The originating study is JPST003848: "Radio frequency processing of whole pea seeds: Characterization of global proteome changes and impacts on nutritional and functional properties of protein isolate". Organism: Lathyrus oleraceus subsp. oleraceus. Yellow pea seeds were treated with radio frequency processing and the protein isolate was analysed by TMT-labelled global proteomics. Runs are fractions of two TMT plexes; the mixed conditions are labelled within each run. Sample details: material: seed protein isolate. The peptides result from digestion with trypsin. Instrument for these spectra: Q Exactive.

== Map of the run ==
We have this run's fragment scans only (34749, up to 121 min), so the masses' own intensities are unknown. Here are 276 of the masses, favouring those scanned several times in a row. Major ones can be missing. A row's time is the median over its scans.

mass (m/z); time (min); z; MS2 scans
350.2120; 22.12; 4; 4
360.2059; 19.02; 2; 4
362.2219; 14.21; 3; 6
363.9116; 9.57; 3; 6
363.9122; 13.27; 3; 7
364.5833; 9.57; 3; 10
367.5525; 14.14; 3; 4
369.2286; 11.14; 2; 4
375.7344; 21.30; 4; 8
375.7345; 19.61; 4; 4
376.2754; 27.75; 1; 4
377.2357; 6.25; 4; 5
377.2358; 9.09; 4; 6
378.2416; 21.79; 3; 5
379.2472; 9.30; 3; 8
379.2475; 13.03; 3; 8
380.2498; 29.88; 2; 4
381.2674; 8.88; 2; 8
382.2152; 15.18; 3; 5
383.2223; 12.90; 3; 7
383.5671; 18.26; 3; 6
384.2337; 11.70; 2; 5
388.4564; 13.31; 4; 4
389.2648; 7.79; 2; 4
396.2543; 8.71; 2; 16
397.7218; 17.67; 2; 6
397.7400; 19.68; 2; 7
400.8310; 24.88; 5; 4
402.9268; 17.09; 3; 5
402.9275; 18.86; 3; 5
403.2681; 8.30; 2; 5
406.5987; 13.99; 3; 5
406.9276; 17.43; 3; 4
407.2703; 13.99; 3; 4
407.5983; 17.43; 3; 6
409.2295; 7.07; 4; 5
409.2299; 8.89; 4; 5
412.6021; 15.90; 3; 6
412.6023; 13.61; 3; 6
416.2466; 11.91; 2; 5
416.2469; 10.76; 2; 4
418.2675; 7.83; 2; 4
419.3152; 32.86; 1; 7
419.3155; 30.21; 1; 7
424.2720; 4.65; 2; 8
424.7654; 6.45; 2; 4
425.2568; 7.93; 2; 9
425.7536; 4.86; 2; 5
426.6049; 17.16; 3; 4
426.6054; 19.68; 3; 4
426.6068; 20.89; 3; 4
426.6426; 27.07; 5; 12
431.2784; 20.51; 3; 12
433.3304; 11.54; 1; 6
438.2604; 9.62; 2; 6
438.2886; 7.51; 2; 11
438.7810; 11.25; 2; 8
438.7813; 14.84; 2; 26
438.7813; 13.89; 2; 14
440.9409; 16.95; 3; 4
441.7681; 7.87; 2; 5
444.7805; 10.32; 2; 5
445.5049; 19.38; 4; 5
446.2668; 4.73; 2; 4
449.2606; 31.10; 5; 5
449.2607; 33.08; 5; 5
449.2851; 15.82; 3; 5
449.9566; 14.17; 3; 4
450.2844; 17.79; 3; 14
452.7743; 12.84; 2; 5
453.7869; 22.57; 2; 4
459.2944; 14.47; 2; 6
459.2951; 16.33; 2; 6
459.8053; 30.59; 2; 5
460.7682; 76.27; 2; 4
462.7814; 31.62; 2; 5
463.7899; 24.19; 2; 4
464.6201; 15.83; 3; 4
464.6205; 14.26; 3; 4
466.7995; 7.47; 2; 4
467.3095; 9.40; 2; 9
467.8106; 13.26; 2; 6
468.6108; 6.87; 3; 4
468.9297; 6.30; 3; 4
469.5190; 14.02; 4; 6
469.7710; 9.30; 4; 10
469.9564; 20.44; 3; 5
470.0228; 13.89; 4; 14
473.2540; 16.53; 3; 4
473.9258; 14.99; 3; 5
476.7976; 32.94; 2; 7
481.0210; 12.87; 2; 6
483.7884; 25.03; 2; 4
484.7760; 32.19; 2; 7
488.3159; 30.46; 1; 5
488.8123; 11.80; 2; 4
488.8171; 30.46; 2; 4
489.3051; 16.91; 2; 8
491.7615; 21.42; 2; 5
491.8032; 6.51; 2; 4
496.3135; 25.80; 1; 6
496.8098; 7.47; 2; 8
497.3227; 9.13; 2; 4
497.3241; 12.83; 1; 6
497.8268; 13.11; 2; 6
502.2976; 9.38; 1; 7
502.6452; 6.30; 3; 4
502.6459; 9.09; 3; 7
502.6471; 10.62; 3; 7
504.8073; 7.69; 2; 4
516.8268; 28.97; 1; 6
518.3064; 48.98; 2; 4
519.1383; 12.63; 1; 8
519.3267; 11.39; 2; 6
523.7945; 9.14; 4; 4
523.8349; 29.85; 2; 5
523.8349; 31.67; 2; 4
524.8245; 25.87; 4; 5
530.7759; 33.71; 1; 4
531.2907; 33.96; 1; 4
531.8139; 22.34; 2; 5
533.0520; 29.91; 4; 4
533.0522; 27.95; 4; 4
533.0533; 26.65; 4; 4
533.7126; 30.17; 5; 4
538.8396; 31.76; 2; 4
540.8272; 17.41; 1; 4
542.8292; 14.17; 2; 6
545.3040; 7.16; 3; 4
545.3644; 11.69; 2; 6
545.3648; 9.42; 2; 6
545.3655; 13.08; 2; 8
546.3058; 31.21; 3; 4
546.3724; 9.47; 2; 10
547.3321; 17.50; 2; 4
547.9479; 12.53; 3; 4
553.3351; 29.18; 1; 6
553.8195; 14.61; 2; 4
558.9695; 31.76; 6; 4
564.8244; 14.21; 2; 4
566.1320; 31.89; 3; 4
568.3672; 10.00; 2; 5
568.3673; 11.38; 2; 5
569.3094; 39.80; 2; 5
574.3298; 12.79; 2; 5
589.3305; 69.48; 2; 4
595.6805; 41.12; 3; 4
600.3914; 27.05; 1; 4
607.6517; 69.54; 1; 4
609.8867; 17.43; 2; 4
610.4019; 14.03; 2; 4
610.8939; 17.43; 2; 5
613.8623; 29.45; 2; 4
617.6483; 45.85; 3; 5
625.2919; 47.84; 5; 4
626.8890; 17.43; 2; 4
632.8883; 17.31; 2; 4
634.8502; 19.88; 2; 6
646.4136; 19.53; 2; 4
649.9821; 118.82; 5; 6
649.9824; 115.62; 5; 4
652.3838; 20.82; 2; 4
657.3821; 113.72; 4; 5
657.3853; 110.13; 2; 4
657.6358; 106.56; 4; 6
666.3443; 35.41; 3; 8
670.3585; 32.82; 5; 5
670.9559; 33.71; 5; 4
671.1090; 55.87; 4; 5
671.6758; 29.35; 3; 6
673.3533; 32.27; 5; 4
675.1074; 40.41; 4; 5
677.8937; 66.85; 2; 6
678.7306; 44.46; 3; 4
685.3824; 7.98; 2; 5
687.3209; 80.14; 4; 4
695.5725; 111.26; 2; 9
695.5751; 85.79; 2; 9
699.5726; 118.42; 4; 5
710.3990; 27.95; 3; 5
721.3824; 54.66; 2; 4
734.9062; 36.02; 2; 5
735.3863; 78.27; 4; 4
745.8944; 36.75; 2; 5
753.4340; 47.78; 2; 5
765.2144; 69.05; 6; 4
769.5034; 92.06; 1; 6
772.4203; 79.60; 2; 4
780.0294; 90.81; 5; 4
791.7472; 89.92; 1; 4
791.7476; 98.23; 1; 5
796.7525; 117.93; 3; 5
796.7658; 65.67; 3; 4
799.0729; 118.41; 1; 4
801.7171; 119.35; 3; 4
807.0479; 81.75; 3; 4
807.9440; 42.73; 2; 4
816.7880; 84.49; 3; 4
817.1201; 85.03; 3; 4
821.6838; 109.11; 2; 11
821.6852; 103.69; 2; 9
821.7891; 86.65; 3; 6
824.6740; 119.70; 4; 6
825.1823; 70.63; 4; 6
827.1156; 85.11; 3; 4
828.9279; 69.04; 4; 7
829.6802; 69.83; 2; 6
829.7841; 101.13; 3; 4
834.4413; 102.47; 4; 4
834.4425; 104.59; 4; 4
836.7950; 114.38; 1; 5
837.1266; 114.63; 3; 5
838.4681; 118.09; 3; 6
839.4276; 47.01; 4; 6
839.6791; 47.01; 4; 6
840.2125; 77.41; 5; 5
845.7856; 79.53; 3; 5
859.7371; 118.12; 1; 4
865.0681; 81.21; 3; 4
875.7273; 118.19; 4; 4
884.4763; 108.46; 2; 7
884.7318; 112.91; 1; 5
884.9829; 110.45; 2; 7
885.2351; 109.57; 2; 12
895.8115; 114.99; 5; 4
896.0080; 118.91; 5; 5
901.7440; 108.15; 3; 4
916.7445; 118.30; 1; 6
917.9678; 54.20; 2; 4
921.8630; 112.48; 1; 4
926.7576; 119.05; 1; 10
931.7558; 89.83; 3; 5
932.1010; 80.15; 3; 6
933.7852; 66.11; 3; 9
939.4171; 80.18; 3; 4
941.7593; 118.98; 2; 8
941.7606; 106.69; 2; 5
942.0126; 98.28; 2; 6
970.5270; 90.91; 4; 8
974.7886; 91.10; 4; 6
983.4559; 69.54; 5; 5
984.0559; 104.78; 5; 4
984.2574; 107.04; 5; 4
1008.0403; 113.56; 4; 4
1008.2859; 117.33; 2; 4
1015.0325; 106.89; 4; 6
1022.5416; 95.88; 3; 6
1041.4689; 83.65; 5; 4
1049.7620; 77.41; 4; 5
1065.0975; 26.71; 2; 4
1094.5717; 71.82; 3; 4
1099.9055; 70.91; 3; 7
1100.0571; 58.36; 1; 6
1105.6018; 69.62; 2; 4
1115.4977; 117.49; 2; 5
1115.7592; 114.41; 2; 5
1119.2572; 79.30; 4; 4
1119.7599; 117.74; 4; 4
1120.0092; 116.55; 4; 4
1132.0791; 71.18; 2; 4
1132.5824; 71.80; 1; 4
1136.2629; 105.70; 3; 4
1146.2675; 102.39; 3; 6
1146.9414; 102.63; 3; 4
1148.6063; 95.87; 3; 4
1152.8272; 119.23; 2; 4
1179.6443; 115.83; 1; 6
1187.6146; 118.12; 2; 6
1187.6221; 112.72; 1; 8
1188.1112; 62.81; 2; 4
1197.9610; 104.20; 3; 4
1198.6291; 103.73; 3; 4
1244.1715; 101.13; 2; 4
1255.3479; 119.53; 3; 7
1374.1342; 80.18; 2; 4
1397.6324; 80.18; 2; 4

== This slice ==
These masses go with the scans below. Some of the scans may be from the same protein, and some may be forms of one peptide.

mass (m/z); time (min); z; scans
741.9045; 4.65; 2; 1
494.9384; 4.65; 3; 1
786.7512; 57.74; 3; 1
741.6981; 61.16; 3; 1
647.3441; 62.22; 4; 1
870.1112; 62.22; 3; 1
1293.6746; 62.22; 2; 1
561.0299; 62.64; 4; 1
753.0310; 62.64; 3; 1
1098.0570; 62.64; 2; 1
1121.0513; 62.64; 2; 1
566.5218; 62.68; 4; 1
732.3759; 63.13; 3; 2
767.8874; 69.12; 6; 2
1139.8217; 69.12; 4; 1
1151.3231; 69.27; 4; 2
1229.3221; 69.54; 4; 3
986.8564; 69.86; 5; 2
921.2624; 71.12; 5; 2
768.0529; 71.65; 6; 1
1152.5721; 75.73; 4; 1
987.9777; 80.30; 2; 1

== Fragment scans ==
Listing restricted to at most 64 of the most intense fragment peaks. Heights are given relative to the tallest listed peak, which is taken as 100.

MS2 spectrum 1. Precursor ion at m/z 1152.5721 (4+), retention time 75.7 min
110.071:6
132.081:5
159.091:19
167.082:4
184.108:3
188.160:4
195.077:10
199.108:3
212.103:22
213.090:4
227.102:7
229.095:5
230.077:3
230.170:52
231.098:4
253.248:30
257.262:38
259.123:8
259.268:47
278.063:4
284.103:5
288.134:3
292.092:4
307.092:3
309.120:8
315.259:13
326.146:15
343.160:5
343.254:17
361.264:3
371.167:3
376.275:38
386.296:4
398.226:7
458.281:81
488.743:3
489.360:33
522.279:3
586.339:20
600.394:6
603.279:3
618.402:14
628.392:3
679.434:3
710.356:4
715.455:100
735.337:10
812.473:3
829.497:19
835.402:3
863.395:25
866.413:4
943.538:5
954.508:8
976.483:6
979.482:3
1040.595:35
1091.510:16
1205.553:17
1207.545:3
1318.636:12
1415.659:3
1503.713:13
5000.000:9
Fragment ions:
376.28  y1 +K[+229.1629]
489.36  y2 +L
618.40  y3 +E
715.46  y4 +P
829.50  y5 +N
943.54  y6 +N
1040.60  y7 +P
343.25  b1 +[+229.1629]-L
458.28  b2 +N[+0.9840]
586.34  b3 +Q
735.34  b4 +C[+45.9877]
863.40  b5 +Q
976.48  b6 +L
1091.51  b7 +D
1205.55  b8 +N
1318.64  b9 +I
1503.71  b11 +NA
979.48  b24+++
600.39  y3-H2O
812.47  y5-NH3
1415.66  b10-NH3
315.26  a1
835.40  a5
184.11  internal-NP-CO
199.11  internal-EP-CO
212.10  internal-NP
227.10  internal-EP
229.10  internal-NN
230.08  internal-DN
231.10  internal-TE
278.06  internal-QC[+45.9877]
288.13  internal-TW
326.15  internal-NPN
343.16  internal-LDN
522.28  internal-HRVE
110.07  immonium H
159.09  immonium W
230.17  whole tag
Suggested sequence: [+229.1629]-LN[+0.9840]QC[+45.9877]QLDNINALEPDHRVESEAGLTETWNPNNPELK[+229.1629]
Confidence in the match: 0.90
Source protein: a variant or close relative of Legumin J (LEGJ, P05692)

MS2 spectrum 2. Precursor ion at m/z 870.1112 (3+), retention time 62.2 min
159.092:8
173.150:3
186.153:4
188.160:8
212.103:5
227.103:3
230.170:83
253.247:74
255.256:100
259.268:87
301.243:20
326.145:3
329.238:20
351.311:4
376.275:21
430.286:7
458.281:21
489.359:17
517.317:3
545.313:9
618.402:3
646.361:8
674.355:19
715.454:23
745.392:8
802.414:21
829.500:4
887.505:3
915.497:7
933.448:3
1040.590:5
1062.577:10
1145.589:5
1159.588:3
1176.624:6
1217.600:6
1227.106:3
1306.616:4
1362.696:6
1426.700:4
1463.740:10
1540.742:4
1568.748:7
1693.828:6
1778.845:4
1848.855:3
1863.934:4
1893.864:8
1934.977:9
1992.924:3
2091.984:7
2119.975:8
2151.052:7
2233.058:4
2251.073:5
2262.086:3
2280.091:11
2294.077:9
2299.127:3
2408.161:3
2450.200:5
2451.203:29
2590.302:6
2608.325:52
Fragment ions: -
Suggested sequence: unidentified

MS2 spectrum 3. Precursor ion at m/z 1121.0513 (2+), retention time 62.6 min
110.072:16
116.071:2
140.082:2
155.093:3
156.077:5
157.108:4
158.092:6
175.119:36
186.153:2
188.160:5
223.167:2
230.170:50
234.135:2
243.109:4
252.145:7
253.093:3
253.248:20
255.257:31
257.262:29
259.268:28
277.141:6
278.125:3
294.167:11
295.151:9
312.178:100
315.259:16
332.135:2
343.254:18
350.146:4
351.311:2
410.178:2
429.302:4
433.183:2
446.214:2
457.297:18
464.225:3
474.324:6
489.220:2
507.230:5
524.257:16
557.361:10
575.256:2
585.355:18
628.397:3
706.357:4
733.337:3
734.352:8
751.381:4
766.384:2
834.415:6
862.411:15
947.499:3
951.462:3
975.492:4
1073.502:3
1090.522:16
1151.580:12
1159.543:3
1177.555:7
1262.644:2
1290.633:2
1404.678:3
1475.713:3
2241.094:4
Fragment ions:
175.12  y1 +R
312.18  y2 +H
524.26  y4 +PD
766.38  y6 +LE
951.46  y8 +NA
1151.58  y10 +SI
343.25  b1 +[+229.1629]-L
457.30  b2 +N
585.36  b3 +Q
734.35  b4 +C[+45.9877]
862.41  b5 +Q
975.49  b6 +L
1090.52  b7 +D
1177.56  b8 +S
1290.63  b9 +I
1404.68  b10 +N
1475.71  b11 +A
157.11  y1-H2O
158.09  y1-NH3
294.17  y2-H2O
295.15  y2-NH3
410.18  y3-NH3
507.23  y4-NH3
1073.50  b7-NH3
1159.54  b8-H2O
315.26  a1
429.30  a2
557.36  a3
706.36  a4
834.42  a5
947.50  a6
1262.64  a9
2241.09  prec
243.11  internal-NQ
253.09  internal-DH
350.15  internal-PDH
110.07  immonium H
230.17  whole tag
Suggested sequence: [+229.1629]-LNQC[+45.9877]QLDSINALEPDHR
Confidence in the match: 0.90
Source protein: Legumin J (LEGJ, P05692)

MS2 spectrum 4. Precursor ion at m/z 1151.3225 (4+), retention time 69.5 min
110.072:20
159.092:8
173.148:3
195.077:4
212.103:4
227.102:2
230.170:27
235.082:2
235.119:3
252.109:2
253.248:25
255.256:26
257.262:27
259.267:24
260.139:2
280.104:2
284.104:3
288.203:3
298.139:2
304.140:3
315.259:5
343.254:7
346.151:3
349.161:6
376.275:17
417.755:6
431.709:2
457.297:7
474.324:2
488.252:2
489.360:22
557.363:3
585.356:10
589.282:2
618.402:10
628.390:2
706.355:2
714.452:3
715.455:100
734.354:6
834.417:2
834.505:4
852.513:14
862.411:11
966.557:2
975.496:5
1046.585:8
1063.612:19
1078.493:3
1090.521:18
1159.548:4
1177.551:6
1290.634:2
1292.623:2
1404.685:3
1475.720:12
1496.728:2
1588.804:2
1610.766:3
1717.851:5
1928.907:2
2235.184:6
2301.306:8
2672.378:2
Compared with scan 3, the neutral mass is about 2361.17 Da heavier. Shared peaks include that scan's b4, b5, b6, b7, b8, b9, b10 and b11.
Fragment ions:
376.28  y1 +K[+229.1629]
489.36  y2 +L
618.40  y3 +E
715.46  y4 +P
852.51  y5 +H
966.56  y6 +N
1063.61  y7 +P
343.25  b1 +[+229.1629]-L
457.30  b2 +N
585.36  b3 +Q
734.35  b4 +C[+45.9877]
862.41  b5 +Q
975.50  b6 +L
1090.52  b7 +D
1177.55  b8 +S
1290.63  b9 +I
1404.69  b10 +N
1475.72  b11 +A
1588.80  b12 +L
1717.85  b13 +E
834.51  y5-H2O
417.76  y5-H2O++
1046.59  y7-NH3
1159.55  b8-H2O
1496.73  b25-NH3++
315.26  a1
557.36  a3
706.36  a4
834.42  a5
212.10  internal-NP
227.10  internal-EP
235.12  internal-HP
252.11  internal-NH
349.16  internal-PNH
110.07  immonium H
159.09  immonium W
230.17  whole tag
Suggested sequence: [+229.1629]-LNQC[+45.9877]QLDSINALEPDHRVESEAGLTETWNPNHPELK[+229.1629]
Confidence in the match: 0.90
Source protein: Legumin J (LEGJ, P05692)

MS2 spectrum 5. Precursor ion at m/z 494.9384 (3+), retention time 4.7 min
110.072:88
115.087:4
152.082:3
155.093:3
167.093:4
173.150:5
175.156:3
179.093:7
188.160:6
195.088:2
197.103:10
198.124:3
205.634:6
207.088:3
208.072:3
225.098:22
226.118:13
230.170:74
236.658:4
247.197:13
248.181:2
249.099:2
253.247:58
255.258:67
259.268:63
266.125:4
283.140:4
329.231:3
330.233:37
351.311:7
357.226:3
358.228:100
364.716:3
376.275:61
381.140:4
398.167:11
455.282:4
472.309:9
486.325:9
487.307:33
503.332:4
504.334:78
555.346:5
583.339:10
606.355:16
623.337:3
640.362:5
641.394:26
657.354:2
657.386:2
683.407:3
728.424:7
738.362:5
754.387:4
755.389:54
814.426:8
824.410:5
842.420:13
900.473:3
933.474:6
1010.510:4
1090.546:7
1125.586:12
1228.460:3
Fragment ions:
376.28  y1 +K[TMT6plex]
504.33  y2 +Q
641.39  y3 +H
728.42  y4 +S
364.72  y4++
900.47  y6 +GD
1125.59  y8 +PQ
358.23  b1 +[TMT6plex]-Q
455.28  b2 +P
583.34  b3 +Q
640.36  b4 +G
755.39  b5 +D
842.42  b6 +S
486.33  y2-H2O
487.31  y2-NH3
623.34  b4-NH3
738.36  b5-NH3
824.41  b6-H2O
330.23  a1
555.35  a3
814.43  a6
197.10  internal-SH-CO
198.12  internal-PQ-CO
207.09  internal-SH-H2O
225.10  internal-SH
226.12  internal-PQ
266.13  internal-HQ
283.14  internal-PQG
398.17  internal-PQGD
110.07  immonium H
230.17  whole tag
Suggested sequence: [TMT6plex]-QPQGDSHQK[TMT6plex]
Confidence in the match: 0.99
Source protein: a variant or close relative of Legumin J (LEGJ, P05692)

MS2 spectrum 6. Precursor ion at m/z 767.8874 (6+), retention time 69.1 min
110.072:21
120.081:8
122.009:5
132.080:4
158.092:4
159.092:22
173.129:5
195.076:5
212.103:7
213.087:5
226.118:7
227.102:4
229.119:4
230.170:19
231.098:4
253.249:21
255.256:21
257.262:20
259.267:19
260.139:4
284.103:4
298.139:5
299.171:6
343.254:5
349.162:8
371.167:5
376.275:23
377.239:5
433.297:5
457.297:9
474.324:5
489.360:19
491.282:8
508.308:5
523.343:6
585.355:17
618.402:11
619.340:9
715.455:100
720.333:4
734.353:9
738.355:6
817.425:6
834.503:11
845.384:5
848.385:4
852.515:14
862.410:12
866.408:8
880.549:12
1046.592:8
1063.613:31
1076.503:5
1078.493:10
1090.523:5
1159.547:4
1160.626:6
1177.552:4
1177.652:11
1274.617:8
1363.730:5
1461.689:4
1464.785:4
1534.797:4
The same neutral mass as scan 4, at another charge and at about the same time. Recurring here: scan 4's b7, b8, y1, y2, y3, y4, y5 and y7.
Fragment ions:
376.28  y1 +K[+229.1629]
489.36  y2 +L
618.40  y3 +E
715.46  y4 +P
852.52  y5 +H
1063.61  y7 +PN
1177.65  y8 +N
1363.73  y9 +W
1464.79  y10 +T
343.25  b1 +[+229.1629]-L
457.30  b2 +N
585.36  b3 +Q
734.35  b4 +C[+45.9877]
862.41  b5 +Q
1090.52  b7 +LD
1177.55  b8 +S
834.50  y5-H2O
1046.59  y7-NH3
1160.63  y8-NH3
845.38  b5-NH3
1159.55  b8-H2O
212.10  internal-NP
213.09  internal-PD
227.10  internal-EP
229.12  internal-LD
231.10  internal-TE
299.17  internal-INA
349.16  internal-PNH
110.07  immonium H
159.09  immonium W
230.17  whole tag
Suggested sequence: [+229.1629]-LNQC[+45.9877]QLDSINALEPDHRVESEAGLTETWNPNHPELK[+229.1629]
Confidence in the match: 0.90
Source protein: Legumin J (LEGJ, P05692)

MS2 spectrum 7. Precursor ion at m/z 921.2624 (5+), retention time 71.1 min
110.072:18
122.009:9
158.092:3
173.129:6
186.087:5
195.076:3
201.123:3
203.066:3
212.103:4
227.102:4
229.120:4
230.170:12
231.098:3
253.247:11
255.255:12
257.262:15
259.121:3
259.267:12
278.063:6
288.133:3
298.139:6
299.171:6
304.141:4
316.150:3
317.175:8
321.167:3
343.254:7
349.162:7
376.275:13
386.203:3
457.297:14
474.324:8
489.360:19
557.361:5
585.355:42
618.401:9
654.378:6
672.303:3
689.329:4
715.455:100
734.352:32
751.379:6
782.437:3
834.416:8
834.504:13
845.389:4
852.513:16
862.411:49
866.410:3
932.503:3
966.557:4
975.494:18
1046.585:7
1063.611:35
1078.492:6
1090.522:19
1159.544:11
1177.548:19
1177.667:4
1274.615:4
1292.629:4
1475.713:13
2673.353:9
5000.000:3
Same neutral mass as scan 6, at another charge, but 2 min later. The peaks in common include that scan's b7, b8, y1, y2, y3, y4, y5 and y7.
Fragment ions:
376.28  y1 +K[+229.1629]
489.36  y2 +L
618.40  y3 +E
715.46  y4 +P
852.51  y5 +H
966.56  y6 +N
1063.61  y7 +P
2673.35  y21
343.25  b1 +[+229.1629]-L
457.30  b2 +N
585.36  b3 +Q
734.35  b4 +C[+45.9877]
862.41  b5 +Q
975.49  b6 +L
1090.52  b7 +D
1177.55  b8 +S
1475.71  b11 +INA
834.50  y5-H2O
1046.59  y7-NH3
845.39  b5-NH3
1159.54  b8-H2O
557.36  a3
834.42  a5
158.09  internal-NA-CO
173.13  internal-SI-CO
186.09  internal-NA
201.12  internal-SI
203.07  internal-DS
212.10  internal-NP
227.10  internal-EP
229.12  internal-LD
231.10  internal-TE
278.06  internal-QC[+45.9877]
288.13  internal-TW
298.14  internal-LDS-H2O
299.17  internal-INA
316.15  internal-LDS
349.16  internal-PNH
386.20  internal-SINA
110.07  immonium H
230.17  whole tag
Suggested sequence: [+229.1629]-LNQC[+45.9877]QLDSINALEPDHRVESEAGLTETWNPNHPELK[+229.1629]
Confidence in the match: 0.90
Source protein: Legumin J (LEGJ, P05692)

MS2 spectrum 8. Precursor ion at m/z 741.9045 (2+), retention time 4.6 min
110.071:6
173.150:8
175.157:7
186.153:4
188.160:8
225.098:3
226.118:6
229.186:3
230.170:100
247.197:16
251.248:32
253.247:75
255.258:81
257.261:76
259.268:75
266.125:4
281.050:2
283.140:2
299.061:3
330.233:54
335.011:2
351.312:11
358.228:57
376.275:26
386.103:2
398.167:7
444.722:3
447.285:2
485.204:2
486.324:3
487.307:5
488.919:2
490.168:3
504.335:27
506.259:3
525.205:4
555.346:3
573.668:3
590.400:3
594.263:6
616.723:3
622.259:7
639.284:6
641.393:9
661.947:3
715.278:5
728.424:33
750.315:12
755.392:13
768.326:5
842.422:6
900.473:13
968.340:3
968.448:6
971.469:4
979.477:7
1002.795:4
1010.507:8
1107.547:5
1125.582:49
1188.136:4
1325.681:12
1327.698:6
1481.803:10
The same neutral mass as scan 5, at another charge and at about the same time. The peaks in common include that scan's b5, b6, y1, y2, y3, y4, y6 and y8.
Fragment ions:
376.28  y1 +K[TMT6plex]
504.34  y2 +Q
641.39  y3 +H
728.42  y4 +S
900.47  y6 +GD
1125.58  y8 +PQ
358.23  b1 +[TMT6plex]-Q
755.39  b5
842.42  b6 +S
979.48  b7 +H
1107.55  b8 +Q
486.32  y2-H2O
487.31  y2-NH3
506.26  y7-NH3++
330.23  a1
555.35  a3
283.14  internal-PQG
398.17  internal-PQGD
622.26  internal-PQGDSH
110.07  immonium H
230.17  whole tag
Suggested sequence: [TMT6plex]-QPQGDSHQK[TMT6plex]
Confidence in the match: 0.99
Source protein: a variant or close relative of Legumin J (LEGJ, P05692)

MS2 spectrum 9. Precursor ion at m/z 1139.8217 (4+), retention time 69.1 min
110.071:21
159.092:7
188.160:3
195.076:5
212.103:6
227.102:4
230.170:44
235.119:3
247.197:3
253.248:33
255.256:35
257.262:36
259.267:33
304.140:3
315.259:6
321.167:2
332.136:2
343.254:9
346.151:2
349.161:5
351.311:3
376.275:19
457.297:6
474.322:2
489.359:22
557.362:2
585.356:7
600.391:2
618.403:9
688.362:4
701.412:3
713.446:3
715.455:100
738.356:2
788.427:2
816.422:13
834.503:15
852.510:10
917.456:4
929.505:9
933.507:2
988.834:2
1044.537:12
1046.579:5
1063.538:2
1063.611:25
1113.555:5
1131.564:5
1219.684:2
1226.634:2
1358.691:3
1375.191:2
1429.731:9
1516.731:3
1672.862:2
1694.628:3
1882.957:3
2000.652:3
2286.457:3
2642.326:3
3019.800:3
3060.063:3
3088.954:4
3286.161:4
Relative to scan 4, the neutral mass is about 46.00 Da lighter. Recurring here: that scan's b2, b3, y1, y2, y3, y4, y5 and y7. Moved by the same mass: scan 4's b4 to 688.36, b5 to 816.42, b6 to 929.51, b7 to 1044.54, b8 to 1131.56.
Fragment ions:
376.28  y1 +K[+229.1629]
489.36  y2 +L
618.40  y3 +E
715.46  y4 +P
852.51  y5 +H
1063.61  y7 +PN
343.25  b1 +[+229.1629]-L
457.30  b2 +N
585.36  b3 +Q
688.36  b4 +C
816.42  b5 +Q
929.51  b6 +L
1044.54  b7 +D
1131.56  b8 +S
1358.69  b10 +IN
1429.73  b11 +A
600.39  y3-H2O
834.50  y5-H2O
1046.58  y7-NH3
1113.56  b8-H2O
1226.63  b9-H2O
315.26  a1
557.36  a3
788.43  a5
212.10  internal-NP
227.10  internal-EP
235.12  internal-HP
349.16  internal-PNH
110.07  immonium H
159.09  immonium W
230.17  whole tag
Suggested sequence: [+229.1629]-LNQCQLDSINALEPDHRVESEAGLTETWNPNHPELK[+229.1629]
Confidence in the match: 0.90
Source protein: Legumin J (LEGJ, P05692)

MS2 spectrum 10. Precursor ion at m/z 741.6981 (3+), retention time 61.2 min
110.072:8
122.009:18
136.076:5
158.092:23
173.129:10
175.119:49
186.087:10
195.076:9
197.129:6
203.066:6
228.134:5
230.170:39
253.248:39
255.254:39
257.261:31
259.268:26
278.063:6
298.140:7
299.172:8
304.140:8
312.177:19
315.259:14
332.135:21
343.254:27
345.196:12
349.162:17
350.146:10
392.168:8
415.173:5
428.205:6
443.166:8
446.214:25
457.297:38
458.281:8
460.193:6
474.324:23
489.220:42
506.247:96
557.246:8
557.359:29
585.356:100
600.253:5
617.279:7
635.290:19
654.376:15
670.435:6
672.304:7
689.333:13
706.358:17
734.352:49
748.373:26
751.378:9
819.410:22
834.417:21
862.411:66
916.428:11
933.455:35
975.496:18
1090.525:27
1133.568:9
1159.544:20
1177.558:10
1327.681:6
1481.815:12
Fragment ions:
175.12  y1 +R
312.18  y2 +H
506.25  y4 +PD[-18.0106]
635.29  y5 +E
748.37  y6 +L
819.41  y7 +A
933.46  y8 +N
1133.57  y10 +SI
343.25  b1 +[+229.1629]-L
457.30  b2 +N
585.36  b3 +Q
734.35  b4 +C[+45.9877]
862.41  b5 +Q
975.50  b6 +L
1090.53  b7 +D
1177.56  b8 +S
158.09  y1-NH3
392.17  y3-NH3
489.22  y4-NH3
617.28  y5-H2O
916.43  y8-NH3
1159.54  b8-H2O
315.26  a1
557.36  a3
706.36  a4
834.42  a5
186.09  internal-NA
195.08  internal-PD[-18.0106]
203.07  internal-DS
228.13  internal-IN
278.06  internal-QC[+45.9877]
299.17  internal-INA
332.14  internal-PD[-18.0106]H
110.07  immonium H
230.17  whole tag
Suggested sequence: [+229.1629]-LNQC[+45.9877]QLDSINALEPD[-18.0106]HR
Confidence in the match: 0.40
Source protein: Legumin J (LEGJ, P05692), if the peptide is right

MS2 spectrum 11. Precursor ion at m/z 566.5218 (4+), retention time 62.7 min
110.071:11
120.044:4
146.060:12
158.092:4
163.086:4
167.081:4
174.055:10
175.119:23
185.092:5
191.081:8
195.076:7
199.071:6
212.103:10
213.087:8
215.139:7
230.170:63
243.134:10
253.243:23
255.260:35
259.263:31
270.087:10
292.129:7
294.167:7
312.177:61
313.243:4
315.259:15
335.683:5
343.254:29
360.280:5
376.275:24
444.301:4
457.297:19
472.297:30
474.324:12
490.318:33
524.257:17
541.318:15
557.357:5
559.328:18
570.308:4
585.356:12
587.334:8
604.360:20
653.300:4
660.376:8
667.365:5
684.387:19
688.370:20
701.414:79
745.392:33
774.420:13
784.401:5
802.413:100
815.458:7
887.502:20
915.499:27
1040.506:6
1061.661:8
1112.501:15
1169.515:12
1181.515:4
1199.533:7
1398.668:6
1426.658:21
Fragment ions:
175.12  y1 +R
312.18  y2 +H
524.26  y4 +PD
653.30  y5 +E
343.25  b1 +[+229.1629]-L
457.30  b2 +N
585.36  b3 +Q
1112.50  b7
1199.53  b8 +S
1426.66  b10 +IN
158.09  y1-NH3
294.17  y2-H2O
1181.52  b8-H2O
315.26  a1
557.36  a3
1398.67  a10
110.07  immonium H
230.17  whole tag
Suggested sequence: [TMT6plex]-LNQC[Methylthio]QLDSINALEPDHR plus a sodium ion in place of a proton (+21.982 Da), site not determined
Confidence in the match: 0.40
Source protein: Legumin J (LEGJ, P05692), if the peptide is right

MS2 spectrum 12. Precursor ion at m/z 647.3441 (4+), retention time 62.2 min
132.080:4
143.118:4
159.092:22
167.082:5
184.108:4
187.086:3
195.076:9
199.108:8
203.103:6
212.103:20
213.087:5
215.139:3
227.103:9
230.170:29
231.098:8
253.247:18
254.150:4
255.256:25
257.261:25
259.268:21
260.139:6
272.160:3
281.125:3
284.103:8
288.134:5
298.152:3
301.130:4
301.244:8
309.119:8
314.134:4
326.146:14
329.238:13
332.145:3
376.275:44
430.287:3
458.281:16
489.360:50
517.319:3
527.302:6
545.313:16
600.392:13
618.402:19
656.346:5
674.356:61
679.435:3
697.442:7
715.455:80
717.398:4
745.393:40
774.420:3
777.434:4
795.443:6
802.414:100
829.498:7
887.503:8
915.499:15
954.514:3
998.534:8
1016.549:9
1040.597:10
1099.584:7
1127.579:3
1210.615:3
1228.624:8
Against scan 1, this peptide measures about 2020.91 Da lighter. The peaks in common include scan 1's y1, y2, y3, y4, y5 and y7.
Fragment ions:
376.28  y1 +K[TMT6plex]
489.36  y2 +L
618.40  y3 +E
715.46  y4 +P
829.50  y5 +N
1040.60  y7 +PN
329.24  b1 +[TMT6plex]-V
458.28  b2 +E
545.31  b3 +S
674.36  b4 +E
745.39  b5 +A
802.41  b6 +G
915.50  b7 +L
1016.55  b8 +T
600.39  y3-H2O
697.44  y4-H2O
527.30  b3-H2O
656.35  b4-H2O
998.53  b8-H2O
1127.58  b9-H2O
1228.62  b10-H2O
301.24  a1
430.29  a2
517.32  a3
717.40  a5
774.42  a6
887.50  a7
184.11  internal-NP-CO
199.11  internal-PE-CO
203.10  internal-TE-CO
212.10  internal-NP
213.09  internal-TE-H2O
215.14  internal-LT
227.10  internal-PE
231.10  internal-TE
254.15  internal-GLT-H2O
260.14  internal-TW-CO
272.16  internal-GLT
288.13  internal-TW
301.13  internal-WN
314.13  internal-TET-H2O
326.15  internal-NPN
332.15  internal-TET
159.09  immonium W
230.17  whole tag
Suggested sequence: [TMT6plex]-VESEAGLTETWNPNNPELK[TMT6plex]
Confidence in the match: 0.99
Source protein: a variant or close relative of Legumin J (LEGJ, P05692)

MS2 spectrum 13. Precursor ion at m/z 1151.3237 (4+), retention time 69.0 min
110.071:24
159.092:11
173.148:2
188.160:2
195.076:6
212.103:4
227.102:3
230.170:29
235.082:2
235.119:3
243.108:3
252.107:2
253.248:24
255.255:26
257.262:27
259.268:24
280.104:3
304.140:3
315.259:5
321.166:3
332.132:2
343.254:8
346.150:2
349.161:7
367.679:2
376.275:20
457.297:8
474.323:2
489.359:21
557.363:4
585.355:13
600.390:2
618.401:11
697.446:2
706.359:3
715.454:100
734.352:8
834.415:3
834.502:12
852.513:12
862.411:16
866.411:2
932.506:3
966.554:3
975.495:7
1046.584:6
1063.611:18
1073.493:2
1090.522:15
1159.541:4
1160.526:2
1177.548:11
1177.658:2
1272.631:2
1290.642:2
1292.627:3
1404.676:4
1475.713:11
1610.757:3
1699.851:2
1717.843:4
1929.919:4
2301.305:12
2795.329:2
The same precursor as scan 4. The peaks in common include that scan's b13, y1, y2, y3, y4, y5, y6 and y7.
Fragment ions:
376.28  y1 +K[+229.1629]
489.36  y2 +L
618.40  y3 +E
715.45  y4 +P
852.51  y5 +H
966.55  y6 +N
1063.61  y7 +P
1177.66  y8 +N
343.25  b1 +[+229.1629]-L
457.30  b2 +N
585.36  b3 +Q
734.35  b4 +C[+45.9877]
862.41  b5 +Q
975.50  b6 +L
1090.52  b7 +D
1177.55  b8 +S
1290.64  b9 +I
1404.68  b10 +N
1475.71  b11 +A
1717.84  b13 +LE
1929.92  b15 +PD
2795.33  b23
600.39  y3-H2O
697.45  y4-H2O
834.50  y5-H2O
1046.58  y7-NH3
1073.49  b7-NH3
1159.54  b8-H2O
1160.53  b8-NH3
1272.63  b9-H2O
315.26  a1
557.36  a3
706.36  a4
834.42  a5
212.10  internal-NP
227.10  internal-EP
235.12  internal-HP
243.11  internal-NQ
252.11  internal-NH
349.16  internal-PNH
110.07  immonium H
159.09  immonium W
230.17  whole tag
Suggested sequence: [+229.1629]-LNQC[+45.9877]QLDSINALEPDHRVESEAGLTETWNPNHPELK[+229.1629]
Confidence in the match: 0.90
Source protein: Legumin J (LEGJ, P05692)

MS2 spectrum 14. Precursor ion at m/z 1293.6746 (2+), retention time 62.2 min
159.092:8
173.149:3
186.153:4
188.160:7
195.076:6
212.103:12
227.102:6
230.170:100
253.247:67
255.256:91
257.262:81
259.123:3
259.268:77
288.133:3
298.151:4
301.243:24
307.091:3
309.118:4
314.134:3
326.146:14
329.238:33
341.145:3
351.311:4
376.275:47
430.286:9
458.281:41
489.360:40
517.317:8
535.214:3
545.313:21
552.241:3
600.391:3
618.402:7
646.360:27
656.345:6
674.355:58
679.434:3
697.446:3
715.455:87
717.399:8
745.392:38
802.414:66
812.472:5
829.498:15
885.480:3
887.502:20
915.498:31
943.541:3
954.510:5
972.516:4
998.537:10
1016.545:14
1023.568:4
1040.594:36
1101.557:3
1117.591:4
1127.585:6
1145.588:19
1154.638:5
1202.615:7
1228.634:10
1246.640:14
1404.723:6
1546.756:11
The same neutral mass as scan 12, in a different charge state and at about the same time. Shared peaks include that scan's b7, b8, y1, y2, y3, y4, y5 and y7.
Fragment ions:
376.28  y1 +K[TMT6plex]
489.36  y2 +L
618.40  y3 +E
715.46  y4 +P
829.50  y5 +N
943.54  y6 +N
1040.59  y7 +P
1154.64  y8 +N
329.24  b1 +[TMT6plex]-V
458.28  b2 +E
545.31  b3 +S
674.36  b4 +E
745.39  b5 +A
802.41  b6 +G
915.50  b7 +L
1016.55  b8 +T
1145.59  b9 +E
1246.64  b10 +T
1546.76  b12 +WN
600.39  y3-H2O
697.45  y4-H2O
812.47  y5-NH3
1023.57  y7-NH3
656.35  b4-H2O
998.54  b8-H2O
1127.59  b9-H2O
1228.63  b10-H2O
301.24  a1
430.29  a2
517.32  a3
646.36  a4
717.40  a5
887.50  a7
1117.59  a9
212.10  internal-NP
227.10  internal-PE
288.13  internal-TW
326.15  internal-NPN
341.15  internal-NPE
552.24  internal-PNNPE
159.09  immonium W
230.17  whole tag
Suggested sequence: [TMT6plex]-VESEAGLTETWNPNNPELK[TMT6plex]
Confidence in the match: 0.99
Source protein: a variant or close relative of Legumin J (LEGJ, P05692)

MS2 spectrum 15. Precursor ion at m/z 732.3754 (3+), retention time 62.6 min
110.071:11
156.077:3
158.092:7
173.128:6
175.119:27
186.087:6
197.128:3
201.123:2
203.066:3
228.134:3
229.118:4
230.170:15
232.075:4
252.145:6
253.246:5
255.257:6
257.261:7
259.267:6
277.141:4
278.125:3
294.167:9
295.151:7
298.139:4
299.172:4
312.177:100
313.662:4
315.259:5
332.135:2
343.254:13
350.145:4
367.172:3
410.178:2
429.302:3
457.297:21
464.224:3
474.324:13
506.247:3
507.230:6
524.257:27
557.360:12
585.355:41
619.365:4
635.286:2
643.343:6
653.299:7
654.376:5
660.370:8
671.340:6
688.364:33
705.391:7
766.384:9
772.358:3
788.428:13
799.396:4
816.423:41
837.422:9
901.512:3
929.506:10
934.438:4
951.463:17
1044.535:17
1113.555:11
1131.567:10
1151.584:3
Against scan 3, this peptide measures about 45.98 Da lighter. Recurring here: that scan's b2, b3, y1, y2, y4, y6, y8 and y10. Moved by the same mass: that scan's b4 to 688.36, b5 to 816.42, b6 to 929.51, b7 to 1044.54, b8 to 1131.57.
Fragment ions:
175.12  y1 +R
312.18  y2 +H
524.26  y4 +PD
653.30  y5 +E
766.38  y6 +L
837.42  y7 +A
951.46  y8 +N
1151.58  y10 +SI
343.25  b1 +[+229.1629]-L
457.30  b2 +N
585.36  b3 +Q
688.36  b4 +C
816.42  b5 +Q
929.51  b6 +L
1044.54  b7 +D
1131.57  b8 +S
158.09  y1-NH3
294.17  y2-H2O
295.15  y2-NH3
410.18  y3-NH3
506.25  y4-H2O
507.23  y4-NH3
635.29  y5-H2O
934.44  y8-NH3
671.34  b4-NH3
799.40  b5-NH3
1113.56  b8-H2O
315.26  a1
429.30  a2
557.36  a3
660.37  a4
788.43  a5
901.51  a6
173.13  internal-SI-CO
186.09  internal-NA
201.12  internal-SI
203.07  internal-DS
228.13  internal-IN
229.12  internal-LD
232.08  internal-QC
299.17  internal-INA
350.15  internal-PDH
110.07  immonium H
230.17  whole tag
Suggested sequence: [+229.1629]-LNQCQLDSINALEPDHR
Confidence in the match: 0.90
Source protein: Legumin J (LEGJ, P05692)

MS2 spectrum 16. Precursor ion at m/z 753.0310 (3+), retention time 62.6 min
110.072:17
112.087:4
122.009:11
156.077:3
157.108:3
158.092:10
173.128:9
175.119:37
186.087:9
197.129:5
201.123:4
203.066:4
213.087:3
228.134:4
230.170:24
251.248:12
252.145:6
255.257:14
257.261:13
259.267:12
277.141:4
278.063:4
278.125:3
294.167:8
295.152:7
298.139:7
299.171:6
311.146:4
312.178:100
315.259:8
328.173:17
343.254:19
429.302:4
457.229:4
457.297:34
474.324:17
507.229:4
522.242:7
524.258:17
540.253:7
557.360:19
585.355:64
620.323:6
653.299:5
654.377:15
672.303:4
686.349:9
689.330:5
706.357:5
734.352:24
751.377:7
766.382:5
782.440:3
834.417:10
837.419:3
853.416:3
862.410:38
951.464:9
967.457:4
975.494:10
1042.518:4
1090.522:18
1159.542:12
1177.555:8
Fragment ions: -
Suggested sequence: none found

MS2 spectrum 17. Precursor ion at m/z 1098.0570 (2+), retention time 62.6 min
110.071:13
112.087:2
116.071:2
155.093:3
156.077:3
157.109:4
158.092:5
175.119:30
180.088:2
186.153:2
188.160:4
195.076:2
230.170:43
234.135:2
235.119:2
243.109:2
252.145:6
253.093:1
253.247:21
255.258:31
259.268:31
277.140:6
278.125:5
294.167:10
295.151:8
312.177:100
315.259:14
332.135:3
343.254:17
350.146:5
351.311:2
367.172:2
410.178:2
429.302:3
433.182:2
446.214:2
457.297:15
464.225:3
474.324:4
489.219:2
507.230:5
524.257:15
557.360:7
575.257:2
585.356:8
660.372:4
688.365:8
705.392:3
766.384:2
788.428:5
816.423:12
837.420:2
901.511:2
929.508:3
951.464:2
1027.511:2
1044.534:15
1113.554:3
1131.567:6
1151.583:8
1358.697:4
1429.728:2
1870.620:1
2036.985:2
Same neutral mass as scan 15, at another charge and at about the same time. Recurring here: scan 15's b8, y1, y2, y4, y6, y7, y8 and y10.
Fragment ions:
175.12  y1 +R
312.18  y2 +H
524.26  y4 +PD
766.38  y6 +LE
837.42  y7 +A
951.46  y8 +N
1151.58  y10 +SI
343.25  b1 +[+229.1629]-L
457.30  b2 +N
585.36  b3 +Q
688.37  b4 +C
816.42  b5 +Q
929.51  b6 +L
1044.53  b7 +D
1131.57  b8 +S
1358.70  b10 +IN
1429.73  b11 +A
157.11  y1-H2O
158.09  y1-NH3
294.17  y2-H2O
295.15  y2-NH3
410.18  y3-NH3
507.23  y4-NH3
1027.51  b7-NH3
1113.55  b8-H2O
315.26  a1
429.30  a2
557.36  a3
660.37  a4
788.43  a5
901.51  a6
243.11  internal-NQ
253.09  internal-DH
350.15  internal-PDH
110.07  immonium H
112.09  immonium R-NH3
230.17  whole tag
Suggested sequence: [+229.1629]-LNQCQLDSINALEPDHR
Confidence in the match: 0.90
Source protein: Legumin J (LEGJ, P05692)

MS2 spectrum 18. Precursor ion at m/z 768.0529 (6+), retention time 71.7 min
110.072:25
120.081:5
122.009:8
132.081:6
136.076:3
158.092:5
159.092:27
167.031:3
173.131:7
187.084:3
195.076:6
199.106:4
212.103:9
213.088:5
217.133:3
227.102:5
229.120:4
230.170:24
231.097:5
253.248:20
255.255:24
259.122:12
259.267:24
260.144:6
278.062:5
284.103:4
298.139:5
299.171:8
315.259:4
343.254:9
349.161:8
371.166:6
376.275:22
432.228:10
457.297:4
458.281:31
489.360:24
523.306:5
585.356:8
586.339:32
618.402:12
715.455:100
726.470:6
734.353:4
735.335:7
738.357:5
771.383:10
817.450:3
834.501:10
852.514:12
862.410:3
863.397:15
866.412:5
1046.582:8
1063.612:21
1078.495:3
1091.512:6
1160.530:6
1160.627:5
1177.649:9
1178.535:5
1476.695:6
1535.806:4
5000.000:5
Compared with scan 6, the neutral mass is about 0.99 Da heavier. Recurring here: scan 6's b1, y1, y2, y3, y4, y5, y7 and y8. Shifted by that mass: scan 6's b2 to 458.28, b3 to 586.34, b4 to 735.34, b5 to 863.40, b7 to 1091.51.
Fragment ions:
376.28  y1 +K[+229.1629]
489.36  y2 +L
618.40  y3 +E
715.46  y4 +P
852.51  y5 +H
1063.61  y7 +PN
1177.65  y8 +N
343.25  b1 +[+229.1629]-L
458.28  b2 +N[+0.9840]
586.34  b3 +Q
735.34  b4 +C[+45.9877]
863.40  b5 +Q
1091.51  b7 +LD
1178.54  b8 +S
1476.70  b11 +INA
834.50  y5-H2O
1046.58  y7-NH3
523.31  y7-H2O++
1160.63  y8-NH3
1160.53  b8-H2O
315.26  a1
199.11  internal-EP-CO
212.10  internal-NP
213.09  internal-PD
227.10  internal-EP
229.12  internal-LD
231.10  internal-TE
278.06  internal-QC[+45.9877]
299.17  internal-INA
349.16  internal-PNH
734.35  internal-PDHRVE
110.07  immonium H
159.09  immonium W
230.17  whole tag
Suggested sequence: [+229.1629]-LN[+0.9840]QC[+45.9877]QLDSINALEPDHRVESEAGLTETWNPNHPELK[+229.1629]
Confidence in the match: 0.80
Other candidates: [+229.1629]-LNQ[+0.9840]C[+45.9877]QLDSINALEPDHRVESEAGLTETWNPNHPELK[+229.1629] (0.05)
Positional isomers that this scan does not fully resolve.
Source protein: Legumin J (LEGJ, P05692)

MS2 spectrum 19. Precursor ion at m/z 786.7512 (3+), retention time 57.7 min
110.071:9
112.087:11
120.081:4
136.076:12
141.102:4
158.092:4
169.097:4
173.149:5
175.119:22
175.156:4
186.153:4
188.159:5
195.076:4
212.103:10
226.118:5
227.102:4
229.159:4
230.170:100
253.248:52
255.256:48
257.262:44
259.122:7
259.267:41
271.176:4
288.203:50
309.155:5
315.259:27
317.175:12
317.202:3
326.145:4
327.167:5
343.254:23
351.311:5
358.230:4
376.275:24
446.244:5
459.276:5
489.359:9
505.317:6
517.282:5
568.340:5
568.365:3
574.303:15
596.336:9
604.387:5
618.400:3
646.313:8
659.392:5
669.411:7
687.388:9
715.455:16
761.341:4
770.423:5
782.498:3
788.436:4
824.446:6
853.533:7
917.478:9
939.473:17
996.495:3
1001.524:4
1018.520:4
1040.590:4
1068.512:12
Against scan 14, this peptide measures about 228.10 Da lighter. The peaks in common include that scan's y1, y2, y3, y4 and y7. Shifted by that mass: that scan's b3 to 317.20 (b1 here), b4 to 446.24 (b2 here), b5 to 517.28 (b3 here), b6 to 574.30 (b4 here), b7 to 687.39 (b5 here).
Fragment ions:
376.28  y1 +K[TMT6plex]
489.36  y2 +L
618.40  y3 +E
715.46  y4 +P
358.23  y4++
1040.59  y7 +PNN
317.20  b1 +[TMT6plex]-S
446.24  b2 +E
517.28  b3 +A
574.30  b4 +G
687.39  b5 +L
788.44  b6 +T
917.48  b7 +E
1018.52  b8 +T
770.42  b6-H2O
659.39  a5
230.17  whole tag
Suggested sequence: [TMT6plex]-SEAGLTETWNPNNPELK[TMT6plex]
Confidence in the match: 0.99
Source protein: a variant or close relative of Legumin J (LEGJ, P05692)

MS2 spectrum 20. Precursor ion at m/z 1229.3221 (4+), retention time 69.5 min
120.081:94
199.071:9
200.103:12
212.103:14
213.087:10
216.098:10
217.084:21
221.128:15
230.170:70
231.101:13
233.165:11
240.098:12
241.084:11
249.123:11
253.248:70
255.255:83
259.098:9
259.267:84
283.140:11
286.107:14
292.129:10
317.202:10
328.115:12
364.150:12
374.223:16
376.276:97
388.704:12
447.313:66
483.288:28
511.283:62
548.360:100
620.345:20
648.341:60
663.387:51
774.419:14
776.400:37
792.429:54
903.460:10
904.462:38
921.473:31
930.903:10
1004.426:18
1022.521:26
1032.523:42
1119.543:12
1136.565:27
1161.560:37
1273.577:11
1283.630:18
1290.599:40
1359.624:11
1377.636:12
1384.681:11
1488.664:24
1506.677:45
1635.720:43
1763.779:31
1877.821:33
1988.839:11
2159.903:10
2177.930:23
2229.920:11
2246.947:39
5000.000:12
Fragment ions:
376.28  y1 +K[TMT6plex]
447.31  y2 +A
548.36  y3 +T
663.39  y4 +D
792.43  y5 +E
921.47  y6 +E
1022.52  y7 +T
1136.57  y8 +N
1283.63  y9 +F
1384.68  y10 +T
317.20  b1 +[TMT6plex]-S
374.22  b2 +G
511.28  b3 +H
648.34  b4 +H
776.40  b5 +Q
388.70  b5++
904.46  b6 +Q
1032.52  b7 +Q
1161.56  b8 +E
1290.60  b9 +E
1377.64  b10 +S
1506.68  b11 +E
1635.72  b12 +E
1763.78  b13 +Q
1877.82  b14 +N
2177.93  b17 +EGN
774.42  y5-H2O
903.46  y6-H2O
1119.54  y8-NH3
1273.58  b9-NH3
1359.62  b10-H2O
1488.66  b11-H2O
930.90  b14-NH3++
1988.84  b15-H2O
2159.90  b17-H2O
2246.95  b18-H2O
483.29  a3
620.35  a4
199.07  internal-ES-H2O
200.10  internal-AQ
216.10  internal-NT
217.08  internal-ES
221.13  internal-TF-CO
249.12  internal-TF
292.13  internal-SGF
364.15  internal-SEF
120.08  immonium F
230.17  whole tag
Suggested sequence: [TMT6plex]-SGHHQQQEESEEQNEGNSVLSGFSSEFLAQTFNTEEDTAK[TMT6plex]
Confidence in the match: 0.99
Source protein: a variant or close relative of Legumin J (LEGJ, P05692)

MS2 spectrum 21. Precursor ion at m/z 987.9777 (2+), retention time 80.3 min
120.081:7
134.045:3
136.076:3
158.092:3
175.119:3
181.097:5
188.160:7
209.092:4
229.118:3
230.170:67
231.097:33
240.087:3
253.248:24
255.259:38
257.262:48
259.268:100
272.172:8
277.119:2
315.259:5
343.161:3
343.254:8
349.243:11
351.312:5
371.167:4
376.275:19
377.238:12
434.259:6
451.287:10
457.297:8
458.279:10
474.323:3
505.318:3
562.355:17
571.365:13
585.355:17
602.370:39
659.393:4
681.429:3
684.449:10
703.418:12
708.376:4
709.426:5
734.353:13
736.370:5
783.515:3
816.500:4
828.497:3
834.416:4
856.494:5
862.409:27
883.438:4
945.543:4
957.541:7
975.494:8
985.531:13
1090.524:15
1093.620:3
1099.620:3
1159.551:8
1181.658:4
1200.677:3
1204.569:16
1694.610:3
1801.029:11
Fragment ions:
134.05  y1 +D
231.10  y2 +P
343.25  b1 +[+229.1629]-L
457.30  b2 +N
585.36  b3 +Q
734.35  b4 +C[+45.9877]
862.41  b5 +Q
975.49  b6 +L
1090.52  b7 +D
1204.57  b8 +N
315.26  a1
834.42  a5
343.16  internal-LDN
230.17  whole tag
Suggested sequence: [+229.1629]-LNQC[+45.9877]QLDNINALEPD
Confidence in the match: 0.90
Source protein: a variant or close relative of Legumin J (LEGJ, P05692)

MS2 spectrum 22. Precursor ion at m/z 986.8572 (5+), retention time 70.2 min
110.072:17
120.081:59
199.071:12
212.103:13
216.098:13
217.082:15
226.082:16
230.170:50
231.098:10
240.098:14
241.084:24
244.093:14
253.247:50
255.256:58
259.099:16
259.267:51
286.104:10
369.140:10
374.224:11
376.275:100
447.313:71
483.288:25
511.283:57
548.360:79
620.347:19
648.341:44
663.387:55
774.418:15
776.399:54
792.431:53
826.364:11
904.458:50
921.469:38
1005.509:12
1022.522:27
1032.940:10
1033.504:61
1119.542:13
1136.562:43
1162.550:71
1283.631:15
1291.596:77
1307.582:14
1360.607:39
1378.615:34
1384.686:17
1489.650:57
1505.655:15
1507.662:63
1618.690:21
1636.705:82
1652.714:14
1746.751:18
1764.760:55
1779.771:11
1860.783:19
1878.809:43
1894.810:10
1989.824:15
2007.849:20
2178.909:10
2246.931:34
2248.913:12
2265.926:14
Fragment ions: -
Suggested sequence: unknown

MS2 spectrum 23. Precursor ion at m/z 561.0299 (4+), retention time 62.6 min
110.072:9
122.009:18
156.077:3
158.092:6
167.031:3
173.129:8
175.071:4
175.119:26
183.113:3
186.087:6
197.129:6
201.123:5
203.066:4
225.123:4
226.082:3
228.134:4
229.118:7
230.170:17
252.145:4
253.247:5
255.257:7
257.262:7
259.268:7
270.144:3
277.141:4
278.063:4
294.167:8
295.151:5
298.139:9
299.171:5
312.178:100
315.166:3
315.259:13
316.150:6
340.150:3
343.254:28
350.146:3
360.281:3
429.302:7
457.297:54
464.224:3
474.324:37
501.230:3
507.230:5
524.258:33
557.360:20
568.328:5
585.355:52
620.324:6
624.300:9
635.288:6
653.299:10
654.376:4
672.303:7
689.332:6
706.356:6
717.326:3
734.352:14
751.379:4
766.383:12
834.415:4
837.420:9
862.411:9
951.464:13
The same neutral mass as scan 3, in a different charge state and at about the same time. The peaks in common include scan 3's b3, b4, b5, y1, y2, y4, y6 and y8.
Fragment ions:
175.12  y1 +R
312.18  y2 +H
524.26  y4 +PD
653.30  y5 +E
766.38  y6 +L
837.42  y7 +A
951.46  y8 +N
343.25  b1 +[+229.1629]-L
457.30  b2 +N
585.36  b3 +Q
734.35  b4 +C[+45.9877]
862.41  b5 +Q
158.09  y1-NH3
294.17  y2-H2O
295.15  y2-NH3
507.23  y4-NH3
635.29  y5-H2O
568.33  b3-NH3
717.33  b4-NH3
315.26  a1
429.30  a2
557.36  a3
706.36  a4
834.42  a5
173.13  internal-SI-CO
175.07  internal-DS-CO
183.11  internal-SI-H2O
186.09  internal-NA
201.12  internal-SI
203.07  internal-DS
228.13  internal-IN
229.12  internal-LD
278.06  internal-QC[+45.9877]
298.14  internal-LDS-H2O
299.17  internal-INA
315.17  internal-SIN
316.15  internal-LDS
350.15  internal-PDH
110.07  immonium H
230.17  whole tag
Suggested sequence: [+229.1629]-LNQC[+45.9877]QLDSINALEPDHR
Confidence in the match: 0.90
Source protein: Legumin J (LEGJ, P05692)

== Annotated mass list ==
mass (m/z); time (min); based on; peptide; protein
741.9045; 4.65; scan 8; [TMT6plex]-QPQGDSHQK[TMT6plex]; a variant or close relative of LEGJ
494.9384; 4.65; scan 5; [TMT6plex]-QPQGDSHQK[TMT6plex]; a variant or close relative of LEGJ
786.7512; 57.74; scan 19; [TMT6plex]-SEAGLTETWNPNNPELK[TMT6plex]; a variant or close relative of LEGJ
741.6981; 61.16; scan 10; [+229.1629]-LNQC[+45.9877]QLDSINALEPD[-18.0106]HR (only a guess); LEGJ, if the peptide is right
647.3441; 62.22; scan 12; [TMT6plex]-VESEAGLTETWNPNNPELK[TMT6plex]; a variant or close relative of LEGJ
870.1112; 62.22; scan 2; unknown; -
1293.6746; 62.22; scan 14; [TMT6plex]-VESEAGLTETWNPNNPELK[TMT6plex]; a variant or close relative of LEGJ
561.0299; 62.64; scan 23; [+229.1629]-LNQC[+45.9877]QLDSINALEPDHR; LEGJ
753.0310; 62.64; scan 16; unknown; -
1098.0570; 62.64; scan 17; [+229.1629]-LNQCQLDSINALEPDHR; LEGJ
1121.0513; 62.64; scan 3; [+229.1629]-LNQC[+45.9877]QLDSINALEPDHR; LEGJ
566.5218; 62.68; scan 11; [TMT6plex]-LNQC[Methylthio]QLDSINALEPDHR + a sodium ion in place of a proton (+21.982 Da) (site open) (only a guess); LEGJ, if the peptide is right
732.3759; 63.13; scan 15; [+229.1629]-LNQCQLDSINALEPDHR; LEGJ
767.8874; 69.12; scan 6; [+229.1629]-LNQC[+45.9877]QLDSINALEPDHRVESEAGLTETWNPNHPELK[+229.1629]; LEGJ
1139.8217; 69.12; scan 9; [+229.1629]-LNQCQLDSINALEPDHRVESEAGLTETWNPNHPELK[+229.1629]; LEGJ
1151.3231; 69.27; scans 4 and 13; [+229.1629]-LNQC[+45.9877]QLDSINALEPDHRVESEAGLTETWNPNHPELK[+229.1629]; LEGJ
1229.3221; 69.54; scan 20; [TMT6plex]-SGHHQQQEESEEQNEGNSVLSGFSSEFLAQTFNTEEDTAK[TMT6plex]; a variant or close relative of LEGJ
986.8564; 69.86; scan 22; unknown; -
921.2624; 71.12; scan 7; [+229.1629]-LNQC[+45.9877]QLDSINALEPDHRVESEAGLTETWNPNHPELK[+229.1629]; LEGJ
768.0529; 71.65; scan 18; [+229.1629]-LN[+0.9840]QC[+45.9877]QLDSINALEPDHRVESEAGLTETWNPNHPELK[+229.1629] (site uncertain); LEGJ
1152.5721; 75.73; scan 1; [+229.1629]-LN[+0.9840]QC[+45.9877]QLDNINALEPDHRVESEAGLTETWNPNNPELK[+229.1629]; a variant or close relative of LEGJ
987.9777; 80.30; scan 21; [+229.1629]-LNQC[+45.9877]QLDNINALEPD; a variant or close relative of LEGJ

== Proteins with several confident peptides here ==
- Scans 1, 3, 4, 5, 6, 7, 8, 9, 12, 13, 14, 15, 17, 18, 19, 20, 21 and 23: 8 peptides of Legumin J (LEGJ, P05692) or of its close relatives. Scans 10 and 11 may belong here too.